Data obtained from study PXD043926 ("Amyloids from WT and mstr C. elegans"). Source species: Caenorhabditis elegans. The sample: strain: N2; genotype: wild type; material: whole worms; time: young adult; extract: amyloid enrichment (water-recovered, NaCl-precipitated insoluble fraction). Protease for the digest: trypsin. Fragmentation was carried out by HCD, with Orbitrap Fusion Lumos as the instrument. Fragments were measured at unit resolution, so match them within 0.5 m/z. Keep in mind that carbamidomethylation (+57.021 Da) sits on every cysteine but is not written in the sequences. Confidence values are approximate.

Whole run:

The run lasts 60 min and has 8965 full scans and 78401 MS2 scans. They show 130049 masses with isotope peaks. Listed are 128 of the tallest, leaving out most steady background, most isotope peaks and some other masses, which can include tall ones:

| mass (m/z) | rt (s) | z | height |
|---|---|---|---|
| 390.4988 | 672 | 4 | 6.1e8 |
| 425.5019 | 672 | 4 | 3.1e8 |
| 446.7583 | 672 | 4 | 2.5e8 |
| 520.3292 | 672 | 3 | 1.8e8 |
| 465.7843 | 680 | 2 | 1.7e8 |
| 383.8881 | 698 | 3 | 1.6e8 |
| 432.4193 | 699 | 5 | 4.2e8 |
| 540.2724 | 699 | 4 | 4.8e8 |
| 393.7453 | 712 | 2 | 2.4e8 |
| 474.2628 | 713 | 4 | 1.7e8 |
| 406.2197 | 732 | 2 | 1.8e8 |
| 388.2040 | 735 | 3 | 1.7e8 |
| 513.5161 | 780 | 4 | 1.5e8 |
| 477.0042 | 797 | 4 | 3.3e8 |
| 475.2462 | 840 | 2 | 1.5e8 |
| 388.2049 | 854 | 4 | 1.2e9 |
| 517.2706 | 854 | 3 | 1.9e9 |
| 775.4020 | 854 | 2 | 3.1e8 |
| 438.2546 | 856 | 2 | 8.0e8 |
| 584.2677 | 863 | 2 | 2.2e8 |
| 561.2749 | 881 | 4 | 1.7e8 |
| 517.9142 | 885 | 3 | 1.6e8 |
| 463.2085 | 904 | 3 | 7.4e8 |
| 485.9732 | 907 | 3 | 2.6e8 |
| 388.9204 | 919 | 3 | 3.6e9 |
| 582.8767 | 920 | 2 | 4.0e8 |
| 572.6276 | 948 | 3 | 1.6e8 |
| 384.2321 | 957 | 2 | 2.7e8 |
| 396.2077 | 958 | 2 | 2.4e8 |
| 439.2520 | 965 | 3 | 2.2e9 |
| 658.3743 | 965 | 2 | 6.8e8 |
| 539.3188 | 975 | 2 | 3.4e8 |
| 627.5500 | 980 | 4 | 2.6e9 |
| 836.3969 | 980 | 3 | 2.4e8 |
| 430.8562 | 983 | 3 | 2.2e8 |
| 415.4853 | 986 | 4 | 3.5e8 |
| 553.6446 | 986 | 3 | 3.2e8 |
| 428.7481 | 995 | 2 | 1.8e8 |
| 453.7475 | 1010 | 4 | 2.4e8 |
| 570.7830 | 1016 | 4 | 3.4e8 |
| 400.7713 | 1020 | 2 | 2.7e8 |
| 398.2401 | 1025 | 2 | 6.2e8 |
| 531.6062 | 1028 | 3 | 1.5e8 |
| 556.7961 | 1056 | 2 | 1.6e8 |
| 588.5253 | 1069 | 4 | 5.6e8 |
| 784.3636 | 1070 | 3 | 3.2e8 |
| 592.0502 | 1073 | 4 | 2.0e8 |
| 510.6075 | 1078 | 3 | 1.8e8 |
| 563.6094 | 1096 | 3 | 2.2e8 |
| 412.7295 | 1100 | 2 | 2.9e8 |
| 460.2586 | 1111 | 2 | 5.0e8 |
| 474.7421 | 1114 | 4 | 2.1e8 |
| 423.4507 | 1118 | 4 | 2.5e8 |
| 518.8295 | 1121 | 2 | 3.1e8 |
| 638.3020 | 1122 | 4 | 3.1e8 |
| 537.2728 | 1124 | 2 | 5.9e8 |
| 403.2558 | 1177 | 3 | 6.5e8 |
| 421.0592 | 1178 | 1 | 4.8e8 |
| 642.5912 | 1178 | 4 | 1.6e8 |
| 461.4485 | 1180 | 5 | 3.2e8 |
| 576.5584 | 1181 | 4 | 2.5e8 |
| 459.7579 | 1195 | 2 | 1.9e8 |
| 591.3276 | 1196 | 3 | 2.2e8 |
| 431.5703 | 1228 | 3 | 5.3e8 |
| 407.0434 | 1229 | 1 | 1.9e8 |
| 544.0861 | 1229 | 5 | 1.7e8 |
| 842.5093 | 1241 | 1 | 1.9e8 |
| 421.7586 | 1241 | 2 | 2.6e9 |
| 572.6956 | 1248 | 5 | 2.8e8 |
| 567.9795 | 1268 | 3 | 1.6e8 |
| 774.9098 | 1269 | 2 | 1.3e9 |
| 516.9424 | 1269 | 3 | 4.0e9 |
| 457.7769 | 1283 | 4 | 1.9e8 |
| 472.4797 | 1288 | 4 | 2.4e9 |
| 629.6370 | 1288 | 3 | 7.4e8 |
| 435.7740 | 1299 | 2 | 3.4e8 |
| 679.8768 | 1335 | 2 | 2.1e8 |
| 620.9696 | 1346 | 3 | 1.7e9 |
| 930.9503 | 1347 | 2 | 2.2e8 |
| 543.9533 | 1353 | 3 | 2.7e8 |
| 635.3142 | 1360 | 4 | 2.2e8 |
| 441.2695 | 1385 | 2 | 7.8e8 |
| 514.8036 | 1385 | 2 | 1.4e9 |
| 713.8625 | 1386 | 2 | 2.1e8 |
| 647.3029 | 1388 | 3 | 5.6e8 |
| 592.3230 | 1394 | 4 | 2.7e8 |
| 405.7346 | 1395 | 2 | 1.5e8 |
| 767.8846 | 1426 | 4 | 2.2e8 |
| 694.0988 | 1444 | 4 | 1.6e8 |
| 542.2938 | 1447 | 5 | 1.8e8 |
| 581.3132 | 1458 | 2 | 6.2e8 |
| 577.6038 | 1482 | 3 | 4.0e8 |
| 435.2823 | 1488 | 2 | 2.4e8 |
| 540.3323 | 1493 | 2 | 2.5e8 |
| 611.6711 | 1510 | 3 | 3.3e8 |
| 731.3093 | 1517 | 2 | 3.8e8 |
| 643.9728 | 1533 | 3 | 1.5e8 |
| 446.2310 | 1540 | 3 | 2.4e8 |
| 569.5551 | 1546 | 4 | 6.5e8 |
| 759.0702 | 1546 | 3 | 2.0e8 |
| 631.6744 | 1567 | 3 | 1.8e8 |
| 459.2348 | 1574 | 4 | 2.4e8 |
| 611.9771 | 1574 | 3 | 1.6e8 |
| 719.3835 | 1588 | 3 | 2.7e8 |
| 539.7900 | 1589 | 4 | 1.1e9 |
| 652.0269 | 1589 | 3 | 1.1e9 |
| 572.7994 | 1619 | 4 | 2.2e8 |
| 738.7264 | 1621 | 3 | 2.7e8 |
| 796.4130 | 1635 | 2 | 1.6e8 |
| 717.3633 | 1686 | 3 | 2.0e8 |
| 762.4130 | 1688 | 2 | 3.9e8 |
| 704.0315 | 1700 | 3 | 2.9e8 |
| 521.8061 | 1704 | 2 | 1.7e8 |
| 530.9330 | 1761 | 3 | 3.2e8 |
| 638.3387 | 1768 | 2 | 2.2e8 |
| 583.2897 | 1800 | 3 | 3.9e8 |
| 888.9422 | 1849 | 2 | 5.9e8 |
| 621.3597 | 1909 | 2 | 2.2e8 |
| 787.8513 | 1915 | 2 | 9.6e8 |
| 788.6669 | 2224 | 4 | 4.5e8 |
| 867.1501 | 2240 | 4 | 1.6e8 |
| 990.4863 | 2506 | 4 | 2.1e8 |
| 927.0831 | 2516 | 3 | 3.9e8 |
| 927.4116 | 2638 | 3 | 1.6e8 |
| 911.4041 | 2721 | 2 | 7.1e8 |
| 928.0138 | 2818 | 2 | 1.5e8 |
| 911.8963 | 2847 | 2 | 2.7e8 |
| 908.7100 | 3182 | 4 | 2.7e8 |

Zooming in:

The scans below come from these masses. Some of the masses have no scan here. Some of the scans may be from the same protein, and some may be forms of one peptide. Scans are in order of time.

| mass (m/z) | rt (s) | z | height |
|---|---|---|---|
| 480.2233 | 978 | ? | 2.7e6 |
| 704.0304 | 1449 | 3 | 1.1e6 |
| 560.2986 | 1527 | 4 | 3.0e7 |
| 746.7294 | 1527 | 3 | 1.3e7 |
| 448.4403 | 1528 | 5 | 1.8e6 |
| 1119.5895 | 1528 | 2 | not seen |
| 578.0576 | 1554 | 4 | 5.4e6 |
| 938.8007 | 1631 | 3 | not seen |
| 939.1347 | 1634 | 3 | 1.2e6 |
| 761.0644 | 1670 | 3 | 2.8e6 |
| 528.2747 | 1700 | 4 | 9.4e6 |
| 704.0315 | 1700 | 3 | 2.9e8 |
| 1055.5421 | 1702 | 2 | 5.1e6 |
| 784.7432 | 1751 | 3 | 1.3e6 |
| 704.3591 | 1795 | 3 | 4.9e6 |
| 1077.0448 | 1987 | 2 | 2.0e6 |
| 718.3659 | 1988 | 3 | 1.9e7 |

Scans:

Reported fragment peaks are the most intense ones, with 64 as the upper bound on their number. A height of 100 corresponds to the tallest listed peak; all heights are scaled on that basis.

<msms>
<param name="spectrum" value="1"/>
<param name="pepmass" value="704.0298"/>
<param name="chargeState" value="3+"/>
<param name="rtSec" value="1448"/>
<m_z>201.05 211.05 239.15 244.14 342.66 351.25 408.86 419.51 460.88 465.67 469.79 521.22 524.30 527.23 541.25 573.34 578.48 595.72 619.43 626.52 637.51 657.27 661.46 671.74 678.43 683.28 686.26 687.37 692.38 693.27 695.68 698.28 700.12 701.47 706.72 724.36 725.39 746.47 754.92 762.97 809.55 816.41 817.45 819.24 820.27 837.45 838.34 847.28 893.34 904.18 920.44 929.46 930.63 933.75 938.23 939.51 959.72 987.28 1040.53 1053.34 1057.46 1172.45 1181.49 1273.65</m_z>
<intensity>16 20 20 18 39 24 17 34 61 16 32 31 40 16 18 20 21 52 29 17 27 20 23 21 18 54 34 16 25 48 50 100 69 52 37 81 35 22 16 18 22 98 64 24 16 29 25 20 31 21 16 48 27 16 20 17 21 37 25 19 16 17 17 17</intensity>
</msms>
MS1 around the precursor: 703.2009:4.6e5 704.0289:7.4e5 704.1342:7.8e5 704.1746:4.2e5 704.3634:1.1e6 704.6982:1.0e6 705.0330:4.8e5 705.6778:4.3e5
Peptide: HTDAVAELTDQLDQLNKAK 0.99
Peaks accounted for: a_2 (211.05), b_2 (239.15), y_6^2 (351.25), y_7^2 (408.86), b_9-H2O^2 (460.88), b_9^2 (469.79), b_5 (524.30), b_10^2 (527.23), y_5 (573.34), y_11^2 (637.51), prec-H2O^3 (698.28), y_6 (701.47), b_7 (724.36), b_7+i (725.39), y_7 (816.41), y_7+i (817.45), b_8 (837.45), b_9-H2O (920.44), y_8 (929.46), y_8+i (930.63), b_17-H2O^2 (938.23), y_18^2 (987.28), b_11 (1181.49), y_11 (1273.65)

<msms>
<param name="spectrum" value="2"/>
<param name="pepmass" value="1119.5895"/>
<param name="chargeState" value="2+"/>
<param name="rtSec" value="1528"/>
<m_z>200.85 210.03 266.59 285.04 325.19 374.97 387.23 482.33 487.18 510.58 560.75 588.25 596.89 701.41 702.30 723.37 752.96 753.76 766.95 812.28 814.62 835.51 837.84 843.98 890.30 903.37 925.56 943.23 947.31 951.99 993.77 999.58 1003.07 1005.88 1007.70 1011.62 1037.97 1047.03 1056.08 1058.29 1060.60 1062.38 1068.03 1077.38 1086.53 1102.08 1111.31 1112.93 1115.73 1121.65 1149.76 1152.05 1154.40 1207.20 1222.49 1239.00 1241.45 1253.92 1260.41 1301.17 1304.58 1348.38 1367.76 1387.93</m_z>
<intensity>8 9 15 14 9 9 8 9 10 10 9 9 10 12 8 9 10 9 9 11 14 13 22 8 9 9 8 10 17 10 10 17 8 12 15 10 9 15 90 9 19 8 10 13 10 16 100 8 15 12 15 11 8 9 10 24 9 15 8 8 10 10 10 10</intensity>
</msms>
Peptide: KHTDAVAELTDQLDQLNKAK 0.90
Peaks accounted for: b_4 (482.33), y_6 (701.41), b_7 (723.37), b_8-NH3 (835.51)

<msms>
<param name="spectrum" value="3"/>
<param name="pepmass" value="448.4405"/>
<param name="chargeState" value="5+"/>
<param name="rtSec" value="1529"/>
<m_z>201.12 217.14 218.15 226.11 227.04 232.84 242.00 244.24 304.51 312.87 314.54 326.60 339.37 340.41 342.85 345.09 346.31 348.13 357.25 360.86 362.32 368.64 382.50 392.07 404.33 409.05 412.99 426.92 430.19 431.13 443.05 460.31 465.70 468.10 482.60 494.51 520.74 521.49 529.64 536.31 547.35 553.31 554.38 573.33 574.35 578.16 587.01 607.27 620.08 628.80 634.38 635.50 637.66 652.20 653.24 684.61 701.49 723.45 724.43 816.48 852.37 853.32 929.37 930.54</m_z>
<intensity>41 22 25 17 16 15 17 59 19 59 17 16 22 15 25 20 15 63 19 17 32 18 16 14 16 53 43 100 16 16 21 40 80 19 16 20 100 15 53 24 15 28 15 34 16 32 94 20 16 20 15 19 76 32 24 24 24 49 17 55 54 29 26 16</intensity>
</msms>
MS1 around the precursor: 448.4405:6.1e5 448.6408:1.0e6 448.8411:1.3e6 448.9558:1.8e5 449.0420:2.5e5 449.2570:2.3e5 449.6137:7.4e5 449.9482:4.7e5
Against scan 1, this peptide measures about 128.10 Da heavier. The peaks in common include scan 1's y_5, y_6, y_7 and y_11^2. Moved by the same mass: scan 1's b_5 to 652.20 (b_6 here), b_7 to 852.37 (b_8 here).
Peptide: KHTDAVAELTDQLDQLNKAK 0.99
Peaks accounted for: y_2 (218.15), b_7^2 (362.32), b_8^2 (426.92), y_4 (460.31), y_14^3 or y_9^2 (529.64), b_5 (553.31), y_5 (573.33), y_5+i (574.35), y_10^2 (587.01), b_6-H2O (634.38), y_11^2 (637.66), b_6 (652.20), y_6 (701.49), b_7 (723.45), b_7+i (724.43), y_7 (816.48), b_8 (852.37), b_8+i (853.32)

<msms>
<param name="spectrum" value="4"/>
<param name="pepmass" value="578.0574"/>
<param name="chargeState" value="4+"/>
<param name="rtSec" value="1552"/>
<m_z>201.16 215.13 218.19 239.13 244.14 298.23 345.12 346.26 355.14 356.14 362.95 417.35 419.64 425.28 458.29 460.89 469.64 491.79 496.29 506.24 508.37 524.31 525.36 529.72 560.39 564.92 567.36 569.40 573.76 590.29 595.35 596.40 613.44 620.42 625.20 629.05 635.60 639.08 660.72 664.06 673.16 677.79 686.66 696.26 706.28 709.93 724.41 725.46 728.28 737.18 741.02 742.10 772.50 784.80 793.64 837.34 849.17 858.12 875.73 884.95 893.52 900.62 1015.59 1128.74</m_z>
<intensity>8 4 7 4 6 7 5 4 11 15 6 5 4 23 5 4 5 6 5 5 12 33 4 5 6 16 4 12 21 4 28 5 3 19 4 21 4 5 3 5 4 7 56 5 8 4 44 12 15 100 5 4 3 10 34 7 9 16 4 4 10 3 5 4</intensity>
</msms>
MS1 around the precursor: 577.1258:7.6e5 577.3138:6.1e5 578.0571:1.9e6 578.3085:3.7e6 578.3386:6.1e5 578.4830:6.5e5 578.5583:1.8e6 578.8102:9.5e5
Relative to scan 1, the neutral mass is about 199.13 Da heavier. Recurring here: that scan's b_2, b_5 and b_7. Shifted by that mass, divided by the ion's charge: scan 1's y_5 to 772.50 (y_7 here), y_6 to 900.62 (y_8 here), y_7 to 1015.59 (y_9 here), y_7^2 to 508.37 (y_9^2 here), y_8 to 1128.74 (y_10 here).
Peptide: HTDAVAELTDQLDQLNKAKAK 0.99
Peaks accounted for: y_2-NH3 (201.16), y_2 (218.19), b_2 (239.13), b_6^2 (298.23), y_4 (417.35), b_4 (425.28), a_5 (496.29), b_5-H2O (506.24), y_9^2 (508.37), b_5 (524.31), b_5+i (525.36), y_10^2 (564.92), a_6 (567.36), prec-H2O^4 (573.76), b_6 (595.35), b_6+i (596.40), y_11^2 (629.05), y_12^2 (686.66), b_7 (724.41), b_7+i (725.46), y_13^2 (737.18), y_7 (772.50), y_14^2 (793.64), y_15-H2O^2 (849.17), y_15^2 (858.12), y_16^2 (893.52), y_8 (900.62), y_9 (1015.59), y_10 (1128.74)

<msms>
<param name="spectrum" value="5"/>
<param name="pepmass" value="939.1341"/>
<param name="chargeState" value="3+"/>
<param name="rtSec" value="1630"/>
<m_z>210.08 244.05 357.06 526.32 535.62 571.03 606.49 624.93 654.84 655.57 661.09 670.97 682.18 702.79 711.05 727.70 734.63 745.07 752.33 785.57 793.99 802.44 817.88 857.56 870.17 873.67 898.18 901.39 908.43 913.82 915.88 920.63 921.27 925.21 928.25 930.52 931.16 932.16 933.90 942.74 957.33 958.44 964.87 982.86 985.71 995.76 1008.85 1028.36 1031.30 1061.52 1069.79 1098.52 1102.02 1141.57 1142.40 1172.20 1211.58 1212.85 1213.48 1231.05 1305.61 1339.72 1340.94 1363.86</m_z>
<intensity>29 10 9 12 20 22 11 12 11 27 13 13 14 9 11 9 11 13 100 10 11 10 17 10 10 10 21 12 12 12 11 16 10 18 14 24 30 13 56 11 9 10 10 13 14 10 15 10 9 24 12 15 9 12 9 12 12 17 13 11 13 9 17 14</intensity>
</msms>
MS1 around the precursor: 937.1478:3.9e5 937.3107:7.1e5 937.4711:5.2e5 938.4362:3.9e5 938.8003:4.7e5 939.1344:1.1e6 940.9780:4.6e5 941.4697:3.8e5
Peptide: AQAVRDAEDLAAQLDQETSGKLNNEK isolated at M+1 0.30
Peaks accounted for: b_5 (526.32), y_14^3 or b_10^2 (535.62), b_11^2 (571.03), b_12^2 (606.49), y_7 or y_14^2 (802.44), y_16^2 (873.67), b_12 (1211.58), b_23^2 (1213.48), b_13 (1339.72)

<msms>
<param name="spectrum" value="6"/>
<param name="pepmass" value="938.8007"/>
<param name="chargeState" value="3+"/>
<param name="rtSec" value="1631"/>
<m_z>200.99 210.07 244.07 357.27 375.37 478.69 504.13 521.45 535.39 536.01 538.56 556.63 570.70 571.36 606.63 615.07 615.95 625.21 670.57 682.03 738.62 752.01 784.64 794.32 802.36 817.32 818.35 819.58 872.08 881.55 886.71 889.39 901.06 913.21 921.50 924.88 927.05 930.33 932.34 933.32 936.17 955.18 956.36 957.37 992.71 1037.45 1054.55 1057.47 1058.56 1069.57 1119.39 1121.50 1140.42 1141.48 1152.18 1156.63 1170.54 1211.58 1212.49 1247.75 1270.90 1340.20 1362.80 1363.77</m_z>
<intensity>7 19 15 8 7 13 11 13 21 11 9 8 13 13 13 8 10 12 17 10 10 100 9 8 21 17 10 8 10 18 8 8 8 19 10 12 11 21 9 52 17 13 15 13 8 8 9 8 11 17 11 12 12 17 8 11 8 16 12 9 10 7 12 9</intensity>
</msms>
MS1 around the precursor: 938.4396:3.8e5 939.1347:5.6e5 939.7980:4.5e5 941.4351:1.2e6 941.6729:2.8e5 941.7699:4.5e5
Peptide: AQAVRDAEDLAAQLDQETSGKLNNEK 0.90
Peaks accounted for: b_9^2 (478.69), y_4 (504.13), b_10^2 or y_14^3 (535.39), b_11^2 (570.70), b_13^2 (670.57), y_12^2 (682.03), y_13^2 (738.62), b_15^2 (784.64), y_7 or y_14^2 (802.36), y_8 (889.39), b_17^2 (913.21), y_17^2 (930.33), b_9 (956.36), b_10 (1069.57), y_10 (1119.39), b_11 (1140.42), b_12 (1211.58), b_12+i (1212.49), y_11 (1247.75), y_12 (1362.80), y_12+i (1363.77)

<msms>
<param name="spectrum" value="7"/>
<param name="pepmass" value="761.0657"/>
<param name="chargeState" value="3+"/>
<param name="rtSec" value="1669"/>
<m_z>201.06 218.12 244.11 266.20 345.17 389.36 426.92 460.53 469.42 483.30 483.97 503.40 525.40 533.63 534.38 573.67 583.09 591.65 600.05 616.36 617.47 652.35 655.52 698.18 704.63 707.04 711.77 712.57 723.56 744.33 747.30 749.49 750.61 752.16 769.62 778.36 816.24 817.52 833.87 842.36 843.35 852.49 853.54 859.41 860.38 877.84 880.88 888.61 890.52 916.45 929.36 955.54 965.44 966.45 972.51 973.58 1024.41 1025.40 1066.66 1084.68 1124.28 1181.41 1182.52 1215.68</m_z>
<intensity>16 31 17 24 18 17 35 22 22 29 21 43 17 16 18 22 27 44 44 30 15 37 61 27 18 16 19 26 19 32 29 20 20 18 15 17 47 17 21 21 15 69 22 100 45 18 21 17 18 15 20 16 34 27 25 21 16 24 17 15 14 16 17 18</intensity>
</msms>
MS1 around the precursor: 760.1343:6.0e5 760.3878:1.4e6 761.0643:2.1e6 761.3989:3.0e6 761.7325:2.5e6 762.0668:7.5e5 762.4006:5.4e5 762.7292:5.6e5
Compared with scan 3, this peptide measures about 43.01 Da heavier. The peaks in common include that scan's b_6, b_8, b_8^2 and y_2. Moved by the same mass: that scan's y_4 to 503.40, y_5 to 616.36, y_6 to 744.33, y_7 to 859.41.
Peptide: KHTDAVAELTDQLDQLNK[+43.0058]AK 0.90
Peaks accounted for: y_2-NH3 (201.06), y_2 (218.12), b_2 (266.20), y_3 (389.36), b_8^2 (426.92), b_9^2 (483.30), y_4 (503.40), b_10^2 (533.63), b_11^2 (591.65), y_5 (616.36), y_5+i (617.47), b_6 (652.35), b_12^2 (655.52), b_13^2 (711.77), y_6 (744.33), b_14^2 (769.62), b_15^2 (833.87), b_8 (852.49), b_8+i (853.54), y_7 (859.41), y_7+i (860.38), b_16-H2O^2 (880.88), y_8-NH3 (955.54), b_9 (965.44), y_8 (972.51), b_10 (1066.66), y_10 (1215.68)

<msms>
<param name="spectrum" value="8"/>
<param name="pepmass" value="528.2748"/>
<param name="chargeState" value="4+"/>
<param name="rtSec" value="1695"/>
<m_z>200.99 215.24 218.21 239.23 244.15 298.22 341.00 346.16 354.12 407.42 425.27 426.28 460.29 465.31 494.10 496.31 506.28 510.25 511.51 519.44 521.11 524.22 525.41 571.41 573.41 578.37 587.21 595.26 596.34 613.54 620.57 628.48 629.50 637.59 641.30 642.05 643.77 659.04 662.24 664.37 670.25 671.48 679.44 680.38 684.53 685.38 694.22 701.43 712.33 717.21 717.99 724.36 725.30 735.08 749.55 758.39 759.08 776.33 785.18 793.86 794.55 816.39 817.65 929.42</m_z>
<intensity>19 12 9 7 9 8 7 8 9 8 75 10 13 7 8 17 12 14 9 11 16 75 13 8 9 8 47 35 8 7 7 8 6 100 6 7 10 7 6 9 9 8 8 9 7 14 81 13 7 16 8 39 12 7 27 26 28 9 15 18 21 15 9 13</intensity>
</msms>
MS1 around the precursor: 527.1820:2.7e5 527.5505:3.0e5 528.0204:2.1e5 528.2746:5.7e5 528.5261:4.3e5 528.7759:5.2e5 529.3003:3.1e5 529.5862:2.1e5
Same neutral mass as scan 1, at another charge, but 4 min later. The peaks in common include scan 1's b_2, b_5, b_7, y_5, y_6, y_7, y_8 and y_11^2.
Peptide: HTDAVAELTDQLDQLNKAK 0.99
Peaks accounted for: y_2 (218.21), b_2 (239.23), b_6^2 (298.22), y_3 (346.16), b_3 (354.12), b_4 or y_11^3 (425.27), y_4 (460.29), y_8^2 (465.31), b_5-H2O or y_13^3 (506.28), b_5 (524.22), b_5+i (525.41), y_5 (573.41), y_10^2 (587.21), b_6 (595.26), b_6+i (596.34), y_11^2 (637.59), y_12^2 (694.22), y_6 (701.43), b_7 (724.36), b_7+i (725.30), y_13^2 (758.39), y_14^2 (793.86), y_7 (816.39), y_8 (929.42)

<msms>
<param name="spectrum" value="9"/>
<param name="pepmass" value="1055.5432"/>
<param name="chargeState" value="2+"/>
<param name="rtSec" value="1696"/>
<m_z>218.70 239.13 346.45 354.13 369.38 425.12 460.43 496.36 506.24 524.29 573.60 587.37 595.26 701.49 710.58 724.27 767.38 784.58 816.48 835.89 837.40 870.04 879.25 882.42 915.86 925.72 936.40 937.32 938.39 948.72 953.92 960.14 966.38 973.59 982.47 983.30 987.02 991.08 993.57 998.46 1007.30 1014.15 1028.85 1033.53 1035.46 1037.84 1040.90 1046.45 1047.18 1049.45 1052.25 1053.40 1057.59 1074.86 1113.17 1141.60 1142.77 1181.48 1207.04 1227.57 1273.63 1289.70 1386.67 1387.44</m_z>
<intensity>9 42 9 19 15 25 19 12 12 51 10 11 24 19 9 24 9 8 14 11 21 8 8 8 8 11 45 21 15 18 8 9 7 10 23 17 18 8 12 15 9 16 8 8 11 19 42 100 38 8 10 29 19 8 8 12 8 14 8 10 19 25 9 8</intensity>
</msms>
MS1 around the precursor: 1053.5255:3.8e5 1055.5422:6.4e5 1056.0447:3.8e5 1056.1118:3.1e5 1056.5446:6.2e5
Same neutral mass as scan 8, at another charge and at about the same time. Recurring here: scan 8's b_2, b_3, b_5, b_6, b_7, y_6 and y_7.
Peptide: HTDAVAELTDQLDQLNKAK 0.99
Peaks accounted for: b_2 (239.13), b_3 (354.13), b_4 (425.12), b_5-H2O (506.24), b_5 (524.29), b_6 (595.26), y_6 (701.49), b_7 (724.27), y_7 (816.48), b_8 (837.40), y_16^2 (879.25), y_17^2 (936.40), b_18^2 (982.47), y_18^2 (987.02), b_10-H2O (1035.46), prec-H2O^2 (1046.45), b_10 (1053.40), y_9 (1057.59), b_11 (1181.48), y_11 (1273.63), y_12 (1386.67)

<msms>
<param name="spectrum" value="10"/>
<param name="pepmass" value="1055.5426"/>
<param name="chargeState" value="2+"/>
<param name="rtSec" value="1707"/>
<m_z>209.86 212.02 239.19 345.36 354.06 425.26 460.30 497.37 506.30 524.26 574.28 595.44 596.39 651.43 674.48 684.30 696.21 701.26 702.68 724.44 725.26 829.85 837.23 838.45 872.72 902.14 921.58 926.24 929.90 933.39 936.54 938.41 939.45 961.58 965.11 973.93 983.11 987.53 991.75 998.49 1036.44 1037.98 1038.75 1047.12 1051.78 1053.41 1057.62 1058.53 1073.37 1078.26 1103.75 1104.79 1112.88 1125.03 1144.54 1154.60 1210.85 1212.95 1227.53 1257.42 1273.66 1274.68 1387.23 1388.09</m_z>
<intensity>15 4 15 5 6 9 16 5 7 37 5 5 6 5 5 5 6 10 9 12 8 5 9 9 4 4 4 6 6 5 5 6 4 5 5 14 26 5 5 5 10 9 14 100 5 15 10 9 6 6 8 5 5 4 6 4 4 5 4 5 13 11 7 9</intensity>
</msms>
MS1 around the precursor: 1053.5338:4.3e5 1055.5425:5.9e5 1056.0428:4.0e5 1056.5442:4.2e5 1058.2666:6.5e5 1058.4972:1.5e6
The same neutral mass as scan 8, in a different charge state and at about the same time. The peaks in common include scan 8's b_2, b_3, b_5, b_6, b_7, y_4 and y_6.
Peptide: HTDAVAELTDQLDQLNKAK 0.99
Peaks accounted for: b_2 (239.19), b_3 (354.06), b_4 (425.26), y_4 (460.30), b_5-H2O (506.30), b_5 (524.26), b_6 (595.44), y_6 (701.26), b_7 (724.44), b_8 (837.23), y_17^2 (936.54), b_9 (938.41), b_10 (1053.41), y_9 (1057.62), y_10-H2O (1154.60), y_11 (1273.66), y_11+i (1274.68)

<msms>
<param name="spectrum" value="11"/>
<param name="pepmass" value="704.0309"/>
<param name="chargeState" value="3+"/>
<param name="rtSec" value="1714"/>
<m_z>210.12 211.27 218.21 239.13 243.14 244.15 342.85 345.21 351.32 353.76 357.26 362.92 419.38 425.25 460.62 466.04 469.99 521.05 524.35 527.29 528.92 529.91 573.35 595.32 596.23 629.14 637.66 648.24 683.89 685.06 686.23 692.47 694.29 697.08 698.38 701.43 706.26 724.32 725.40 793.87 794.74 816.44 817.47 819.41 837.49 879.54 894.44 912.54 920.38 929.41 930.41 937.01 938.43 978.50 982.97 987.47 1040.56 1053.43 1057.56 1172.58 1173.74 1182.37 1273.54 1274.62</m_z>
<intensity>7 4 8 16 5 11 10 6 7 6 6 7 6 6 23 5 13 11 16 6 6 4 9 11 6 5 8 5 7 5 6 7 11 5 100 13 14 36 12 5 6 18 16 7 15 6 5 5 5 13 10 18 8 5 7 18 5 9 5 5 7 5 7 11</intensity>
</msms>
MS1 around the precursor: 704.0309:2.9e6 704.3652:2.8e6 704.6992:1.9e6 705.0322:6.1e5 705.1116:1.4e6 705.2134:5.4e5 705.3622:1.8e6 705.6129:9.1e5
The same neutral mass as scan 10, at another charge and at about the same time. Shared peaks include that scan's b_6, b_7, b_8, b_9, b_10, y_6, y_9 and y_11.
Peptide: HTDAVAELTDQLDQLNKAK 0.99
Peaks accounted for: y_2 (218.21), b_2 (239.13), y_6^2 (351.32), b_4 (425.25), b_9^2 (469.99), b_5 (524.35), b_10^2 (527.29), y_5 (573.35), b_6 (595.32), y_12^2 (694.29), prec-H2O^3 (698.38), y_6 (701.43), b_7-H2O (706.26), b_7 (724.32), b_7+i (725.40), y_14^2 (793.87), y_7 (816.44), b_8-H2O (819.41), b_8 (837.49), y_8-NH3 (912.54), y_8 (929.41), b_9 (938.43), y_18^2 (987.47), y_9-NH3 (1040.56), b_10 (1053.43), y_9 (1057.56), y_10 (1172.58), y_11 (1273.54)

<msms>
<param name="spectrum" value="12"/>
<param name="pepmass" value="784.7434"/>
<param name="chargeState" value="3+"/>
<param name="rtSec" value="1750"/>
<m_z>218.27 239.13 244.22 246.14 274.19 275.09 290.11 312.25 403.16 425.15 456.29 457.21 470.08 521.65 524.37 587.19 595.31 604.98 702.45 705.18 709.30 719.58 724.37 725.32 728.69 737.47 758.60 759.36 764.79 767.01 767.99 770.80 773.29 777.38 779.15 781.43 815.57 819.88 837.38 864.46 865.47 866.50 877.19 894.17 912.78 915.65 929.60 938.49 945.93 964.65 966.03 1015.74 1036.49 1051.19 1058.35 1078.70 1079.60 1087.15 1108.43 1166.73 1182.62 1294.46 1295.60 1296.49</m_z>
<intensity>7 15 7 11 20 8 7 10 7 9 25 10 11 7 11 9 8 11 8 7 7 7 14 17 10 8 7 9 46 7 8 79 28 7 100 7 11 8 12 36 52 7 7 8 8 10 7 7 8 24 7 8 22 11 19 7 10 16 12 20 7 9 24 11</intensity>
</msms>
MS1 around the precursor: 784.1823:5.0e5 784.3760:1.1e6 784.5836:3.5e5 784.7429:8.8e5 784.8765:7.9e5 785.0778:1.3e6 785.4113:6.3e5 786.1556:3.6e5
Against scan 4, this peptide measures about 43.01 Da heavier. Recurring here: that scan's b_2, b_4, b_5, b_6, b_7 and y_2. Moved by the same mass, divided by the ion's charge: that scan's y_7 to 815.57, y_13^2 to 758.60.
Peptide: HTDAVAELTDQLDQLNK[+43.0058]AKAK 0.55; HTDAVAELTDQLDQLNKAK[+43.0058]AK 0.30
Peaks accounted for (best match): y_2 (218.27), b_2 (239.13), b_4 (425.15), b_9^2 (470.08), b_5 (524.37), b_6 (595.31), y_6 (702.45), b_7 (724.37), y_13^2 (758.60), prec-H2O^3 (779.15), y_7 (815.57), b_8 (837.38), b_9 (938.49), y_17^2 (964.65), y_20^2 (1108.43)

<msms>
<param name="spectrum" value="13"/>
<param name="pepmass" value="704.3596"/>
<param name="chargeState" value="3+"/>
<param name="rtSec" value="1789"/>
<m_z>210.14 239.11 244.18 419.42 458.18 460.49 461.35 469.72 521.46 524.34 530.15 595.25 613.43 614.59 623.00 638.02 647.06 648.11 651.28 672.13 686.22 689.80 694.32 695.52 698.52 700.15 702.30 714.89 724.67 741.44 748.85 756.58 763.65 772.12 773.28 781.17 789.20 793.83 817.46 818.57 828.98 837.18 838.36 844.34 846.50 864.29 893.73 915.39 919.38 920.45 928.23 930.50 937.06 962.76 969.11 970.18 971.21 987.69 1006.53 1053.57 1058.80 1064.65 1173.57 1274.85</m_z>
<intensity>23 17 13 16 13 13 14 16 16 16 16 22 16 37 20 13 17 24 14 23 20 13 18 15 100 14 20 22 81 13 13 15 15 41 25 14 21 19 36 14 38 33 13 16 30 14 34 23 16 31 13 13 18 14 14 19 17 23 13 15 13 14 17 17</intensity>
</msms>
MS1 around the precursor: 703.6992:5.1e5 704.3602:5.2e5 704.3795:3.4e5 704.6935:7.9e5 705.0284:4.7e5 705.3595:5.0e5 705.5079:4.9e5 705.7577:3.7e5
Compared with scan 9, this peptide measures about 0.99 Da heavier. The peaks in common include scan 9's b_2, b_5, b_6, b_8 and b_10.
Peptide: HTDAVAELTDQLDQLN[+0.9840]KAK 0.80; HTDAVAELTDQLDQ[+0.9840]LNKAK 0.15
Peaks accounted for (best match): b_2 (239.11), b_8^2 (419.42), y_4 (461.35), b_9^2 (469.72), b_5 (524.34), y_9^2 or y_14^3 (530.15), b_6 (595.25), y_11^2 (638.02), b_12^2 (648.11), y_12^2 (694.32), prec-H2O^3 (698.52), y_6 (702.30), y_7 (817.46), y_7+i (818.57), b_8 (837.18), b_8+i (838.36), y_15^2 (844.34), b_9-H2O (920.45), y_8 (930.50), y_17^2 (937.06), y_18^2 (987.69), b_10 (1053.57), y_10 (1173.57)

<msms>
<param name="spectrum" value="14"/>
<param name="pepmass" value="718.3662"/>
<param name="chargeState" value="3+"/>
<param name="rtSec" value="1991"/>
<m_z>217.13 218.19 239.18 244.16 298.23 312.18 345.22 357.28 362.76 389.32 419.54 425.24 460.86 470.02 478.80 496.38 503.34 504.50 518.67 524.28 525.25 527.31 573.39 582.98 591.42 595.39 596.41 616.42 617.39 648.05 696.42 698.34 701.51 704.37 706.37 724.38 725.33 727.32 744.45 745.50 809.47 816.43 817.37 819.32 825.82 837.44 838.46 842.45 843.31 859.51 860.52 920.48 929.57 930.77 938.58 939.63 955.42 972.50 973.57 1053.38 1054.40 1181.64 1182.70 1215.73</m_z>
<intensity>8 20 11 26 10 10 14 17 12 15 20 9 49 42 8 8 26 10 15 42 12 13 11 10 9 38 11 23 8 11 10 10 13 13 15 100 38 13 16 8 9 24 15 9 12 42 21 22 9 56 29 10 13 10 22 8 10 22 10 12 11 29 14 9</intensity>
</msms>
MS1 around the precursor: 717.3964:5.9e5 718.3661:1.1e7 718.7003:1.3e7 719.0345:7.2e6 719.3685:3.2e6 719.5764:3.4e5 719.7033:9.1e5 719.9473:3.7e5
Compared with scan 9, this peptide measures about 43.00 Da heavier. Recurring here: that scan's b_2, b_4, b_5, b_6, b_7, b_8 and b_11. Moved by the same mass: that scan's y_6 to 744.45, y_7 to 859.51.
Peptide: HTDAVAELTDQLDQLNK[+43.0058]AK 0.90
Peaks accounted for: y_2 (218.19), b_2 (239.18), b_6^2 (298.23), b_7^2 (362.76), y_3 (389.32), b_8^2 (419.54), b_4 (425.24), b_9-H2O^2 (460.86), b_9^2 (470.02), a_5 (496.38), y_4 (503.34), y_4+i (504.50), b_5 (524.28), b_5+i (525.25), b_10^2 (527.31), b_11^2 (591.42), b_6 (595.39), b_6+i (596.41), y_5 (616.42), y_5+i (617.39), b_12^2 (648.05), b_13-H2O^2 or a_7 (696.42), b_7-H2O (706.37), b_7 (724.38), b_7+i (725.33), y_6 (744.45), y_6+i (745.50), a_8 (809.47), b_8 (837.44), b_8+i (838.46), y_7-NH3 (842.45), y_7-NH3+i (843.31), y_7 (859.51), y_7+i (860.52), b_9-H2O (920.48), b_9 (938.58), b_9+i (939.63), y_8 (972.50), y_8+i (973.57), b_11 (1181.64), b_11+i (1182.70), y_10 (1215.73)

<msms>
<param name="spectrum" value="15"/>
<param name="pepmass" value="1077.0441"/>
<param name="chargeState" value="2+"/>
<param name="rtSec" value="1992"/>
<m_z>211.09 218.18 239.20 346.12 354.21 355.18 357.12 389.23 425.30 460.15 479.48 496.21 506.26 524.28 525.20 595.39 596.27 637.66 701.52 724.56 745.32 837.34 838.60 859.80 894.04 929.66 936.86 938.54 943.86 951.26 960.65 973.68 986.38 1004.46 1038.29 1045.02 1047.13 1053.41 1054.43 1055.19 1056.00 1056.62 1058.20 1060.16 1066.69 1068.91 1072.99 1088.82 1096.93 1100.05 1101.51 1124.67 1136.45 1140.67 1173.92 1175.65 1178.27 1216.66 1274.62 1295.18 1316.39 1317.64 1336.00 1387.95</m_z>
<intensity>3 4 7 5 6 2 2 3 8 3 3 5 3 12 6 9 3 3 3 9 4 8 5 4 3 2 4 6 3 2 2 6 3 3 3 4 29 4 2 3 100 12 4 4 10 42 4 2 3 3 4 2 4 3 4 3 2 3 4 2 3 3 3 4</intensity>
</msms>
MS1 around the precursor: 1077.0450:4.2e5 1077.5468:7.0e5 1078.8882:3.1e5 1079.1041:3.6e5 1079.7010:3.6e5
Peptide: no reliable match

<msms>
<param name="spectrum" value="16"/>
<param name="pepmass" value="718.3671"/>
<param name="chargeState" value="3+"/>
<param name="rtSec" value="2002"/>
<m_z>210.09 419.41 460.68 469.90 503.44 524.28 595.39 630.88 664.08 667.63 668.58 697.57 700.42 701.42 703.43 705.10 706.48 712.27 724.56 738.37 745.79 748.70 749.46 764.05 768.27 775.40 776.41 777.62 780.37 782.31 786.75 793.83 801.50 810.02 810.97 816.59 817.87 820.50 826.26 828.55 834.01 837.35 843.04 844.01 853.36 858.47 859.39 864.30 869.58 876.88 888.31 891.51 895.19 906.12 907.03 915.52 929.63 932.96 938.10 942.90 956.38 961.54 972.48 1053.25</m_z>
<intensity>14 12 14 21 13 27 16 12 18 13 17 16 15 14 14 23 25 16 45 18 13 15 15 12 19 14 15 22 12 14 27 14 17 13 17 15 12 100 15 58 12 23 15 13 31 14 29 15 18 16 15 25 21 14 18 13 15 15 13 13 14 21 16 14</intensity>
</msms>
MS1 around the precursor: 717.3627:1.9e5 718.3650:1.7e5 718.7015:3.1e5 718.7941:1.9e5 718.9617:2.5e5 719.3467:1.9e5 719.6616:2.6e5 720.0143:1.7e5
Same precursor as scan 14 and at about the same time. Recurring here: scan 14's b_5, b_8, b_8^2, b_9^2, y_7 and y_8.
Peptide: HTDAVAELTDQLDQLNK[+43.0058]AK 0.85
Peaks accounted for: b_8^2 (419.41), b_9^2 (469.90), b_5 (524.28), y_13^2 (780.37), b_8 (837.35), y_7 (859.39), y_8 (972.48)

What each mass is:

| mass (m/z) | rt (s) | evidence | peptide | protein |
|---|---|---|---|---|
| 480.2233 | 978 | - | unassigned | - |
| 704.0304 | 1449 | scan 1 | HTDAVAELTDQLDQLNKAK | unc-54 |
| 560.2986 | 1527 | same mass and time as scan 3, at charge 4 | KHTDAVAELTDQLDQLNKAK | unc-54 |
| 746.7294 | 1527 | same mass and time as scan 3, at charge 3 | KHTDAVAELTDQLDQLNKAK | unc-54 |
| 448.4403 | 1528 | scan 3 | KHTDAVAELTDQLDQLNKAK | unc-54 |
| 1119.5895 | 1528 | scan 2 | KHTDAVAELTDQLDQLNKAK | unc-54 |
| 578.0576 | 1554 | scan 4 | HTDAVAELTDQLDQLNKAKAK | unc-54 |
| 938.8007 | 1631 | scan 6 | AQAVRDAEDLAAQLDQETSGKLNNEK | unc-54 |
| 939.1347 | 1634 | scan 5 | AQAVRDAEDLAAQLDQETSGKLNNEK isolated at M+1 (only a guess) | unc-54, if the peptide is right |
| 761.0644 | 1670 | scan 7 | KHTDAVAELTDQLDQLNK[+43.0058]AK | unc-54 |
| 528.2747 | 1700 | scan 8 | HTDAVAELTDQLDQLNKAK | unc-54 |
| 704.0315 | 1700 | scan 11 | HTDAVAELTDQLDQLNKAK | unc-54 |
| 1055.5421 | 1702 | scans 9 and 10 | HTDAVAELTDQLDQLNKAK | unc-54 |
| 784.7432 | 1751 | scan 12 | HTDAVAELTDQLDQLNK[+43.0058]AKAK (site uncertain) | unc-54 |
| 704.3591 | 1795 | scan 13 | HTDAVAELTDQLDQLN[+0.9840]KAK (site uncertain) | unc-54 |
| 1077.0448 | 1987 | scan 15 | unassigned | - |
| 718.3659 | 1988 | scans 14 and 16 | HTDAVAELTDQLDQLNK[+43.0058]AK | unc-54 |

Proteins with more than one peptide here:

- Scans 1, 2, 3, 4, 6, 7, 8, 9, 10, 11, 12, 13, 14 and 16: 4 peptides of Myosin-4 (unc-54, P02566). These scans cover residues 1204-1225 and 1231-1256 of its 1963 residues. Scan 5 may belong here too.